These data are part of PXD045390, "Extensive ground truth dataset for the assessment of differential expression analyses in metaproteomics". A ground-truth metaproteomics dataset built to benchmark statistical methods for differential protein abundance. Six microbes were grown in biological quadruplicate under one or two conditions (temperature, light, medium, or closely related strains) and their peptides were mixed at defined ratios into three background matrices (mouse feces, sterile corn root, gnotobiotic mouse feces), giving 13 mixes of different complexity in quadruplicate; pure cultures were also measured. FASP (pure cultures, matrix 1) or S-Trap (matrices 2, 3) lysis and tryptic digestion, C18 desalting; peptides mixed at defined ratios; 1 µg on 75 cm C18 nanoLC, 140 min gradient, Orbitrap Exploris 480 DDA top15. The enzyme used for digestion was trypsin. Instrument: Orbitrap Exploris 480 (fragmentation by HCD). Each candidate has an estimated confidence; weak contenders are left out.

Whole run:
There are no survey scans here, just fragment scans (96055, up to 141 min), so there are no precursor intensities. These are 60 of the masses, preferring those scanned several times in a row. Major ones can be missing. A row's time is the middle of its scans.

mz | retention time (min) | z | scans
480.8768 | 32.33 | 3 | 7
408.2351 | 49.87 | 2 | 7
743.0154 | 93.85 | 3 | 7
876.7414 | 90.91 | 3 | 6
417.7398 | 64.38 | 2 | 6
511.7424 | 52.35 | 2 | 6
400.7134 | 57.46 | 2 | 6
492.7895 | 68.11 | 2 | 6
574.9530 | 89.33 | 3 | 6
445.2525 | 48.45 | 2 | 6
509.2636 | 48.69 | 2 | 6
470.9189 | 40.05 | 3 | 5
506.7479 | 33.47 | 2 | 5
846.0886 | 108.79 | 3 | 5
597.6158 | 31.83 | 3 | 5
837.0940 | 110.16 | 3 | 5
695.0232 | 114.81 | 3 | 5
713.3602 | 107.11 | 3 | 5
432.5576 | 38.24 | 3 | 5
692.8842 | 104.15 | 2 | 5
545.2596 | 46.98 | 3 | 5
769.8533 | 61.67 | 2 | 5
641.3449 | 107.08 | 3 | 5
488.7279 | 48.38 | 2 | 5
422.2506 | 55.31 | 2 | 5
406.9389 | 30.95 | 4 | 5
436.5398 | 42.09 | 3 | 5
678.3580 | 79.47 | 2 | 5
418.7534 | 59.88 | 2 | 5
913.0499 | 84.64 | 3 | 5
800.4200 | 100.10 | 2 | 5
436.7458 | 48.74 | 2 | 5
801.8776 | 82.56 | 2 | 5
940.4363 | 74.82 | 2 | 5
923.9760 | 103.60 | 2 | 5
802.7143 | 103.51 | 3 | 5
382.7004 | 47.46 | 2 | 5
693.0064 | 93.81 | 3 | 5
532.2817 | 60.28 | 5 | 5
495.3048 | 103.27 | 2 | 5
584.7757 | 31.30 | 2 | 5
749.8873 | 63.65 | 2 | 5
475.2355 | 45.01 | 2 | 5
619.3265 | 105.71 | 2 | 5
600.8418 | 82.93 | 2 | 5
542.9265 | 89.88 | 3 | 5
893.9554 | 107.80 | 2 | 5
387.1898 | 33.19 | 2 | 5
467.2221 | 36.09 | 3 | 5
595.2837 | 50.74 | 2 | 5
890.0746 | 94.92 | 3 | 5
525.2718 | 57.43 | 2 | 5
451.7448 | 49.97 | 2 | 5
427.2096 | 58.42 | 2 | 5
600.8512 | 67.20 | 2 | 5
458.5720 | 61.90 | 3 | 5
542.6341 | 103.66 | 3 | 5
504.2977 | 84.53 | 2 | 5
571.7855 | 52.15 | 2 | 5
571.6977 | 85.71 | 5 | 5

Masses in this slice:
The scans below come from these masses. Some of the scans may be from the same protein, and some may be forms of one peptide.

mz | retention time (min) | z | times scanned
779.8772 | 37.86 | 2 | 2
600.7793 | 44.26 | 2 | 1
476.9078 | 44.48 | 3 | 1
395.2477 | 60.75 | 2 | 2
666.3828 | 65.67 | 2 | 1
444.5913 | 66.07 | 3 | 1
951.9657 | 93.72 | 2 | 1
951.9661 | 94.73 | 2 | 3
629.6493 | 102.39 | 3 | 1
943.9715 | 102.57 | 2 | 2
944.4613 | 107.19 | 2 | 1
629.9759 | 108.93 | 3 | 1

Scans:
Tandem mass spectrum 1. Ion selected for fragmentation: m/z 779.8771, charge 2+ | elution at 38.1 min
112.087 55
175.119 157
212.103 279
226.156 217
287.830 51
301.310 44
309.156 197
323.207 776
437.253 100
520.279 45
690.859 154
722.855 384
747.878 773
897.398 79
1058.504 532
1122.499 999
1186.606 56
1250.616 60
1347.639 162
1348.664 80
Proposed peptide: GGPPKPQASC[Carbamidomethyl]AM[Oxidation]SVR (90%)
From: NADH-quinone oxidoreductase (nqo3, Q1MIK8, Rhizobium johnstonii)
Fragment matches: 112.09 = imm(R-NH3); 175.12 = y1; 212.10 = b3; 226.16 = int. PK; 309.16 = b4; 323.21 = int. PPK; 437.25 = b5; 690.86 = y13-CH4SO(2+); 722.86 = y13(2+); 747.88 = precursor-CH4SO(2+); 897.40 = y8; 1058.50 = y10-CH4SO; 1122.50 = y10; 1186.61 = y11-CH4SO; 1250.62 = y11; 1347.64 = y12

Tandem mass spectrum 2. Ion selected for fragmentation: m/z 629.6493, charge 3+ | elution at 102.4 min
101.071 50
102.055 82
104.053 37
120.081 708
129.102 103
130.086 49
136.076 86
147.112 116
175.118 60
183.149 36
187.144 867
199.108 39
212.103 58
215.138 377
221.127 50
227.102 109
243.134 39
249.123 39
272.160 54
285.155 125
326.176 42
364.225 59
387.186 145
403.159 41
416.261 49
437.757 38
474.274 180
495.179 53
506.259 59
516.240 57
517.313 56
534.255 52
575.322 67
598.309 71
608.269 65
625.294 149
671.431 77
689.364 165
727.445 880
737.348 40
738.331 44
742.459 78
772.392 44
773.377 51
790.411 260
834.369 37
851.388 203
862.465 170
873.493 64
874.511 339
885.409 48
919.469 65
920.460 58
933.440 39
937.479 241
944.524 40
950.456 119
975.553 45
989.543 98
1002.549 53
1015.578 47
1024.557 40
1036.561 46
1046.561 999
Proposed peptide: GGPNGELPEVFTNTPMVK (99%)
From: NADH-quinone oxidoreductase (nqo3, Q1MIK8, Rhizobium johnstonii)
Fragment matches: 102.06 = imm(E); 104.05 = imm(M); 120.08 = imm(F); 129.10 = y1-H2O; 130.09 = y1-NH3; 147.11 = y1; 212.10 = b3; 474.27 = y4; 495.18 = b6-NH3; 575.32 = y5; 608.27 = b7-NH3; 625.29 = b7; 689.36 = y6; 790.41 = y7; 834.37 = b9-NH3; 851.39 = b9; 919.47 = y8-H2O; 920.46 = y8-NH3; 937.48 = y8; 950.46 = b10

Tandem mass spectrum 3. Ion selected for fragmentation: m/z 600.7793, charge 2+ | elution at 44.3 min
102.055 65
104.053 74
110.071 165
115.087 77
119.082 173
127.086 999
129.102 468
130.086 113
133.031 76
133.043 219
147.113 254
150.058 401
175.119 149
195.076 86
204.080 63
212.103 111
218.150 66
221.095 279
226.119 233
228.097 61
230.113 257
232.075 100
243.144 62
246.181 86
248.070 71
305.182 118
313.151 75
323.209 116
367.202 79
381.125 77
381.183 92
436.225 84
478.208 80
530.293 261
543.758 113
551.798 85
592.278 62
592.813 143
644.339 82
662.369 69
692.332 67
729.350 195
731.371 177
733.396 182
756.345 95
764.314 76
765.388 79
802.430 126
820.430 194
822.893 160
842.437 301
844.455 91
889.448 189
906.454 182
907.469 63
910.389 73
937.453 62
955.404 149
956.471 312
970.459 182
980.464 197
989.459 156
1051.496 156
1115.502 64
Compared with scan 1, the neutral mass is about 358.20 Da lighter. Recurring here: scan 1's b3. Shifted by that mass, divided by the ion's charge: scan 1's y10 to 764.31 (y7 here), y12 to 989.46 (y9 here), y13(2+) to 543.76 (y10(2+) here).
Proposed peptide: GGPPKPQASC[Carbamidomethyl]AM (99%)
From: NADH-quinone oxidoreductase (nqo3, Q1MIK8, Rhizobium johnstonii)
Fragment matches: 104.05 = imm(M); 133.04 = imm(C(cam)); 150.06 = y1; 212.10 = b3; 221.10 = y2; 323.21 = int. PPK; 367.20 = b8(2+); 381.13 = y3; 543.76 = y10(2+); 662.37 = b7; 733.40 = b8; 764.31 = y7; 802.43 = b9-H2O; 820.43 = b9; 980.46 = b10; 989.46 = y9; 1051.50 = b11

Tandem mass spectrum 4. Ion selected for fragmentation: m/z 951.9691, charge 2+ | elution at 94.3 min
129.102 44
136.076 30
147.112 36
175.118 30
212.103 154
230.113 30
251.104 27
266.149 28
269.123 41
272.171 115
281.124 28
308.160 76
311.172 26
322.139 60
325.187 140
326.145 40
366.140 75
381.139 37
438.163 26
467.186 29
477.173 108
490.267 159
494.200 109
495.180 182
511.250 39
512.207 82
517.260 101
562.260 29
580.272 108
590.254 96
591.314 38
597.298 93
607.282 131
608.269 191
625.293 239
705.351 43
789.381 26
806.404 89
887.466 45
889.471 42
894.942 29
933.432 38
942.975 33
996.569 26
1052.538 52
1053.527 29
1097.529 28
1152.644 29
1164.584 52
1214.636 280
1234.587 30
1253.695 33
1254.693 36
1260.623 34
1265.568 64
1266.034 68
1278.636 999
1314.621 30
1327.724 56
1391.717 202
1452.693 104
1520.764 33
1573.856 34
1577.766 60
Relative to scan 2, the neutral mass is about 16.00 Da heavier. The peaks in common include scan 2's b3, b7 and y1. Shifted by that mass: that scan's y4 to 490.27, y5 to 591.31, y6 to 705.35, y7 to 806.40.
Proposed peptide: GGPNGELPEVFTNTPM[Oxidation]VK (99%)
From: NADH-quinone oxidoreductase (nqo3, Q1MIK8, Rhizobium johnstonii)
Fragment matches: 129.10 = y1-H2O; 147.11 = y1; 212.10 = b3; 269.12 = int. GPN; 326.15 = b4; 366.14 = b5-NH3; 490.27 = y4; 494.20 = b6-H2O; 495.18 = b6-NH3; 511.25 = int. PNGEL; 512.21 = b6; 591.31 = y5; 597.30 = a7; 607.28 = b7-H2O; 608.27 = b7-NH3; 625.29 = b7; 705.35 = y6; 789.38 = y7-NH3; 806.40 = y7; 889.47 = y8-CH4SO; 894.94 = y16(2+); 933.43 = b10-NH3; 1052.54 = y9; 1097.53 = b11; 1214.64 = y11-CH4SO; 1260.62 = y11-H2O; 1278.64 = y11; 1327.72 = y12-CH4SO; 1391.72 = y12; 1520.76 = y13; 1577.77 = y14

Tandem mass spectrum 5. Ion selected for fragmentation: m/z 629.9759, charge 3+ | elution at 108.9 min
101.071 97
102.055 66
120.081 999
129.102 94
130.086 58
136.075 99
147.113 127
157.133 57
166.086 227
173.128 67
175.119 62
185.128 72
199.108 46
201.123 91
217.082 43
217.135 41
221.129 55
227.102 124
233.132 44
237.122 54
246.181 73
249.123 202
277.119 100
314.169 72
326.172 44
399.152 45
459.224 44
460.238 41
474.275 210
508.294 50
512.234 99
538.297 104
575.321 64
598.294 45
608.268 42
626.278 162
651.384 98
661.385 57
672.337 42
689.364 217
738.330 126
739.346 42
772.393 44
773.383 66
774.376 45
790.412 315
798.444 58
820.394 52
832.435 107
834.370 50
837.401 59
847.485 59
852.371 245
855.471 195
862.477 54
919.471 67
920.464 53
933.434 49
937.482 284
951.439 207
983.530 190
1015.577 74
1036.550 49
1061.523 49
Compared with scan 2, this peptide measures about 0.98 Da heavier. The peaks in common include scan 2's y1, y4, y5, y6, y7 and y8. Shifted by that mass: scan 2's b7 to 626.28, b9 to 852.37, b10 to 951.44.
Proposed peptide: GGPN[Deamidated]GELPEVFTNTPMVK (90%)
From: NADH-quinone oxidoreductase (nqo3, Q1MIK8, Rhizobium johnstonii)
Fragment matches: 102.06 = imm(E); 120.08 = imm(F); 129.10 = y1-H2O; 130.09 = y1-NH3; 147.11 = y1; 199.11 = int. TP; 221.13 = int. FT-CO; 227.10 = int. PE; 246.18 = y2; 249.12 = int. FT; 326.17 = int. PEV; 399.15 = int. PN[Deamidated]GE; 460.24 = y8-H2O(2+); 474.28 = y4; 512.23 = int. PN[Deamidated]GEL; 575.32 = y5; 608.27 = b7-H2O; 626.28 = b7; 672.34 = y6-NH3; 689.36 = y6; 773.38 = y7-NH3; 790.41 = y7; 852.37 = b9; 919.47 = y8-H2O; 933.43 = b10-H2O; 937.48 = y8; 951.44 = b10; 1036.55 = y9

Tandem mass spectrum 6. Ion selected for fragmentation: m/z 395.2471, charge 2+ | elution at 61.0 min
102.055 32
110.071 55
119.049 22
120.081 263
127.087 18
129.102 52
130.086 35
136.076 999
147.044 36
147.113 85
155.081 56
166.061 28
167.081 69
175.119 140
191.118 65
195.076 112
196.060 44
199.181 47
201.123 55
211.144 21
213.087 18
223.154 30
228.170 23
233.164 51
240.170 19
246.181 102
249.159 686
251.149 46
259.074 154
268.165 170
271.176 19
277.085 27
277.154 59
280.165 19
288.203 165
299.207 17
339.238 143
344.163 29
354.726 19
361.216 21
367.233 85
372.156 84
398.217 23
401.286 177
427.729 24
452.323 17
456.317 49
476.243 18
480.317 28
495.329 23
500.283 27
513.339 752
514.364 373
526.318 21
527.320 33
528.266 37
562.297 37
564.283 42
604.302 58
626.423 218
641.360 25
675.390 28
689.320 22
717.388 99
Proposed peptide: YIGPLVK (99%)
From: NADH-quinone oxidoreductase (nqo3, Q1MIK8, Rhizobium johnstonii)
Fragment matches: 127.09 = int. GP-CO; 129.10 = y1-H2O; 130.09 = y1-NH3; 136.08 = imm(Y); 147.11 = y1; 155.08 = int. GP; 211.14 = int. PL; 228.17 = y2-H2O; 246.18 = y2; 249.16 = a2; 268.17 = int. IGP; 277.15 = b2; 367.23 = int. GPLV; 456.32 = y4; 513.34 = y5; 626.42 = y6
Apparently also in the isolation window: AFIHIQDSVR/3 at m/z 395.88, with 175.12 = y1; 361.22 = y3; 476.24 = y4; 604.30 = y5; 717.39 = y6

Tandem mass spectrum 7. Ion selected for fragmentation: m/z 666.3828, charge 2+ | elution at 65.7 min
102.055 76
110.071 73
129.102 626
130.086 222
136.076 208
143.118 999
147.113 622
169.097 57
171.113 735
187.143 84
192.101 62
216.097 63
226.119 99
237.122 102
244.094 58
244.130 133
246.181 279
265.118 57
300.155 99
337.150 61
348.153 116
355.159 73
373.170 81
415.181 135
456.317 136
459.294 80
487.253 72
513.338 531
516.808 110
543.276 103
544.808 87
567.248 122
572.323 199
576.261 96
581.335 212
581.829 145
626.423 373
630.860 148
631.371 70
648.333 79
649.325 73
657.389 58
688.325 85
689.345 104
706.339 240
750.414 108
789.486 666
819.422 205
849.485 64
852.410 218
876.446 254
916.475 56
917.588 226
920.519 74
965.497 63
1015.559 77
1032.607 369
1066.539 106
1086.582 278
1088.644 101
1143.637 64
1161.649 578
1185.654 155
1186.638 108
Compared with scan 6, the neutral mass is about 542.27 Da heavier. Recurring here: scan 6's y1, y2, y4, y5 and y6. Moved by the same mass: that scan's b2 to 819.42 (b7 here).
Proposed peptide: AVEDKYIGPLVK (99%)
From: NADH-quinone oxidoreductase (nqo3, Q1MIK8, Rhizobium johnstonii)
Fragment matches: 102.06 = imm(E); 129.10 = y1-H2O; 130.09 = y1-NH3; 136.08 = imm(Y); 143.12 = a2; 147.11 = y1; 171.11 = b2; 244.13 = int. DK; 246.18 = y2; 300.16 = b3; 355.16 = int. EDK-H2O; 373.17 = int. EDK; 415.18 = b4; 456.32 = y4; 459.29 = y8(2+); 487.25 = b9(2+); 513.34 = y5; 516.81 = y9(2+); 543.28 = b5; 572.32 = y10-H2O(2+); 626.42 = y6; 630.86 = y11(2+); 688.33 = b6-H2O; 706.34 = b6; 789.49 = y7; 819.42 = b7; 876.45 = b8; 917.59 = y8; 1032.61 = y9; 1086.58 = b10; 1143.64 = y10-H2O; 1161.65 = y10; 1185.65 = b11

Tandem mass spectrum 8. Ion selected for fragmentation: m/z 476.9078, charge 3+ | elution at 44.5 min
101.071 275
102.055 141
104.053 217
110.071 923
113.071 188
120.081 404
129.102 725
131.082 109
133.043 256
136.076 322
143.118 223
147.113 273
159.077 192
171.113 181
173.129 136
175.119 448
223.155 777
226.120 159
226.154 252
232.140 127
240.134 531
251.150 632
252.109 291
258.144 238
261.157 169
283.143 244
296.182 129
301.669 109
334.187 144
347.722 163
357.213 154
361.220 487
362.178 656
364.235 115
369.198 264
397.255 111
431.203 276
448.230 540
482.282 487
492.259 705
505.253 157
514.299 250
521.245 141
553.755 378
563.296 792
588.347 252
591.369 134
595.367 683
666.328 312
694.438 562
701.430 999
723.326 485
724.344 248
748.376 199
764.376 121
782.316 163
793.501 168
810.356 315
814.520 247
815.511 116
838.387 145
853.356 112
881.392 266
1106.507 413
Proposed peptide: PPKPQASC[Carbamidomethyl]AMSVR (99%)
From: NADH-quinone oxidoreductase (nqo3, Q1MIK8, Rhizobium johnstonii)
Fragment matches: 101.07 = imm(Q); 104.05 = imm(M); 133.04 = imm(C(cam)); 175.12 = y1; 301.67 = b6-NH3(2+); 361.22 = y3; 492.26 = y4; 553.76 = y10(2+); 563.30 = y5; 666.33 = y12(2+); 723.33 = y6; 810.36 = y7; 881.39 = y8; 1106.51 = y10

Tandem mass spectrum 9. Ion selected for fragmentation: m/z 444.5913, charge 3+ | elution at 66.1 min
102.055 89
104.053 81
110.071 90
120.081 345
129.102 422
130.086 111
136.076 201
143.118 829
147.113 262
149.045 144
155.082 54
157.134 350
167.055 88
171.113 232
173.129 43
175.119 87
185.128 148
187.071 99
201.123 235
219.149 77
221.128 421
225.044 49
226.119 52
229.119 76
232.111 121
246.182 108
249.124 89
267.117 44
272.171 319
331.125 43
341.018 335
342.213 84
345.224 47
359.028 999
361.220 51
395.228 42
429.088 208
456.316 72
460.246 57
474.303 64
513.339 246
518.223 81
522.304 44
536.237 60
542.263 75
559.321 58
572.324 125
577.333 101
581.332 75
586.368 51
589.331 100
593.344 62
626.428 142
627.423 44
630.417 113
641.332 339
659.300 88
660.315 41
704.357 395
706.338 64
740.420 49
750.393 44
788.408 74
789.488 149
The same neutral mass as scan 7, at another charge and at about the same time. Shared peaks include scan 7's b2, b6, y1, y2, y4, y5, y6 and y7.
Proposed peptide: AVEDKYIGPLVK (99%)
From: NADH-quinone oxidoreductase (nqo3, Q1MIK8, Rhizobium johnstonii)
Fragment matches: 102.06 = imm(E); 129.10 = y1-H2O; 130.09 = y1-NH3; 136.08 = imm(Y); 143.12 = a2; 147.11 = y1; 171.11 = b2; 246.18 = y2; 456.32 = y4; 513.34 = y5; 536.24 = int. EDKY; 572.32 = y10-H2O(2+); 581.33 = y10(2+); 626.43 = y6; 706.34 = b6; 789.49 = y7
Apparently also in the isolation window: ALDDLVSR/2 at m/z 444.74, with 175.12 = y1; 185.13 = b2; 361.22 = y3; 474.30 = y4; 589.33 = y5; 704.36 = y6

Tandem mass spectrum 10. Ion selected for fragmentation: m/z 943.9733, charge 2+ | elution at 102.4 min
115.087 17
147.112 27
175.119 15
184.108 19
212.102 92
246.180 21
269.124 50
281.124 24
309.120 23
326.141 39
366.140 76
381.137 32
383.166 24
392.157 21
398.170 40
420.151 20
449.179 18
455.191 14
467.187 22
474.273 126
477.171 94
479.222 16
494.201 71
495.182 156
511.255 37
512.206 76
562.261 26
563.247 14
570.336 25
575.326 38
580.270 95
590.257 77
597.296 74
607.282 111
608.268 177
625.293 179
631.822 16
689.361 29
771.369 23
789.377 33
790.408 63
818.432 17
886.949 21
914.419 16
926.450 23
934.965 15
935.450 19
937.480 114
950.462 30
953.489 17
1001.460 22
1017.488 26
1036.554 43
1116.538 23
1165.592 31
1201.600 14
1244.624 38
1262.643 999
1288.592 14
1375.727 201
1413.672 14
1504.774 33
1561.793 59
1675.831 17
Same neutral mass as scan 2, at another charge and at about the same time. Recurring here: scan 2's b7, b10, y1, y4, y5, y6, y7 and y8.
Proposed peptide: GGPNGELPEVFTNTPMVK (99%)
From: NADH-quinone oxidoreductase (nqo3, Q1MIK8, Rhizobium johnstonii)
Fragment matches: 147.11 = y1; 184.11 = a3; 212.10 = b3; 246.18 = y2; 269.12 = int. GPN; 309.12 = b4-NH3; 326.14 = b4; 366.14 = b5-NH3; 383.17 = b5; 474.27 = y4; 494.20 = b6-H2O; 495.18 = b6-NH3; 512.21 = b6; 575.33 = y5; 597.30 = a7; 607.28 = b7-H2O; 608.27 = b7-NH3; 625.29 = b7; 631.82 = y11(2+); 689.36 = y6; 790.41 = y7; 886.95 = y16(2+); 934.97 = precursor-H2O(2+); 935.45 = precursor-NH3(2+); 937.48 = y8; 950.46 = b10; 1036.55 = y9; 1165.59 = y10; 1244.62 = y11-H2O; 1262.64 = y11; 1375.73 = y12; 1413.67 = b14; 1504.77 = y13; 1561.79 = y14; 1675.83 = y15

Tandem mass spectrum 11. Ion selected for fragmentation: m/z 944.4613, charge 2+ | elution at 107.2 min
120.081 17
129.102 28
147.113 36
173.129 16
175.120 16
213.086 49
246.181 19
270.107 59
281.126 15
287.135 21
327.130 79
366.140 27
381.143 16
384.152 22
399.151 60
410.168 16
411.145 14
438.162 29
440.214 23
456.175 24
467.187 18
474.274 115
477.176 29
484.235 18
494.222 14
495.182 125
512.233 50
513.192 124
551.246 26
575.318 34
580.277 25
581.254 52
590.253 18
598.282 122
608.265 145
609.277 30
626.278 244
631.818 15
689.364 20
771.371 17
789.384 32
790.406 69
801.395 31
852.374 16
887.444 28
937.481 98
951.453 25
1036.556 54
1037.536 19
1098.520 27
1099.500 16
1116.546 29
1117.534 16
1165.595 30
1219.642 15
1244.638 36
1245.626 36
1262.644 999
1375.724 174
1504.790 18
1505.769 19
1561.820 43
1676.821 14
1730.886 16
Same neutral mass as scan 5, at another charge, but 2 min earlier. Recurring here: that scan's y1, y2, y4, y5, y6, y7, y8 and y9.
Proposed peptide: GGPN[Deamidated]GELPEVFTNTPMVK (98%)
From: NADH-quinone oxidoreductase (nqo3, Q1MIK8, Rhizobium johnstonii)
Fragment matches: 120.08 = imm(F); 129.10 = y1-H2O; 147.11 = y1; 213.09 = int. PN[Deamidated]; 246.18 = y2; 270.11 = int. GPN[Deamidated]; 327.13 = b4; 366.14 = b5-H2O; 384.15 = b5; 399.15 = int. PN[Deamidated]GE; 474.27 = y4; 495.18 = b6-H2O; 512.23 = int. PN[Deamidated]GEL; 513.19 = b6; 575.32 = y5; 598.28 = a7; 608.27 = b7-H2O; 626.28 = b7; 631.82 = y11(2+); 689.36 = y6; 790.41 = y7; 852.37 = b9; 887.44 = y16(2+); 937.48 = y8; 951.45 = b10; 1036.56 = y9; 1098.52 = b11; 1165.60 = y10; 1244.64 = y11-H2O; 1245.63 = y11-NH3; 1262.64 = y11; 1375.72 = y12; 1504.79 = y13; 1676.82 = y15

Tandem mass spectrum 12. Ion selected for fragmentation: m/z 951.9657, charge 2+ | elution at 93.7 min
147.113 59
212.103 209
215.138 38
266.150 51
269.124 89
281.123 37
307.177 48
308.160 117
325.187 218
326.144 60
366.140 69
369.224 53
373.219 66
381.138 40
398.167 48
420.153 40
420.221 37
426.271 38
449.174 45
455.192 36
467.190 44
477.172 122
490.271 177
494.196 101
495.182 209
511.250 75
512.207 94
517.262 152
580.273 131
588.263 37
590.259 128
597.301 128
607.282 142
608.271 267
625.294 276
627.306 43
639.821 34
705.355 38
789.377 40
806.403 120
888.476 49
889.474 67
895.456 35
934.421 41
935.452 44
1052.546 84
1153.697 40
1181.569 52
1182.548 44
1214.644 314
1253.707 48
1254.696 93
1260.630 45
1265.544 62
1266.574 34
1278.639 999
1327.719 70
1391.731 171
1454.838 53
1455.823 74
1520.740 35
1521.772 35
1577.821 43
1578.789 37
Same precursor as scan 4. The peaks in common include that scan's y1, y4, y6, y7, y9, y11, y12 and y13.
Proposed peptide: GGPNGELPEVFTNTPM[Oxidation]VK (99%)
From: NADH-quinone oxidoreductase (nqo3, Q1MIK8, Rhizobium johnstonii)
Fragment matches: 147.11 = y1; 212.10 = b3; 269.12 = int. GPN; 326.14 = b4; 366.14 = b5-NH3; 398.17 = int. PNGE; 426.27 = y4-CH4SO; 490.27 = y4; 494.20 = b6-H2O; 495.18 = b6-NH3; 511.25 = int. PNGEL; 512.21 = b6; 597.30 = a7; 607.28 = b7-H2O; 608.27 = b7-NH3; 625.29 = b7; 639.82 = y11(2+); 705.36 = y6; 789.38 = y7-NH3; 806.40 = y7; 889.47 = y8-CH4SO; 935.45 = y8-H2O; 1052.55 = y9; 1181.57 = y10; 1214.64 = y11-CH4SO; 1260.63 = y11-H2O; 1278.64 = y11; 1327.72 = y12-CH4SO; 1391.73 = y12; 1520.74 = y13

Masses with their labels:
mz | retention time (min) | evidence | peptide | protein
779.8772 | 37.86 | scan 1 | GGPPKPQASC[Carbamidomethyl]AM[Oxidation]SVR | nqo3
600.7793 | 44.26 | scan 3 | GGPPKPQASC[Carbamidomethyl]AM | nqo3
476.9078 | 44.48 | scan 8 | PPKPQASC[Carbamidomethyl]AMSVR | nqo3
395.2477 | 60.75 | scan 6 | YIGPLVK | nqo3
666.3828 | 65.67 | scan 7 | AVEDKYIGPLVK | nqo3
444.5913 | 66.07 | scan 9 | AVEDKYIGPLVK | nqo3
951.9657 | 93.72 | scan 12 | GGPNGELPEVFTNTPM[Oxidation]VK | nqo3
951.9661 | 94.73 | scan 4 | GGPNGELPEVFTNTPM[Oxidation]VK | nqo3
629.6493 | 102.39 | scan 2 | GGPNGELPEVFTNTPMVK | nqo3
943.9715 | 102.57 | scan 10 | GGPNGELPEVFTNTPMVK | nqo3
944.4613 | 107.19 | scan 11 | GGPN[Deamidated]GELPEVFTNTPMVK | nqo3
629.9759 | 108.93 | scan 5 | GGPN[Deamidated]GELPEVFTNTPMVK | nqo3

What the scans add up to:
- Scans 1, 2, 3, 4, 5, 6, 7, 8, 9, 10, 11 and 12: 6 peptides of NADH-quinone oxidoreductase (nqo3, Q1MIK8, Rhizobium johnstonii). These scans cover residues 54-68, 72-89 and 138-149 of its 693 residues.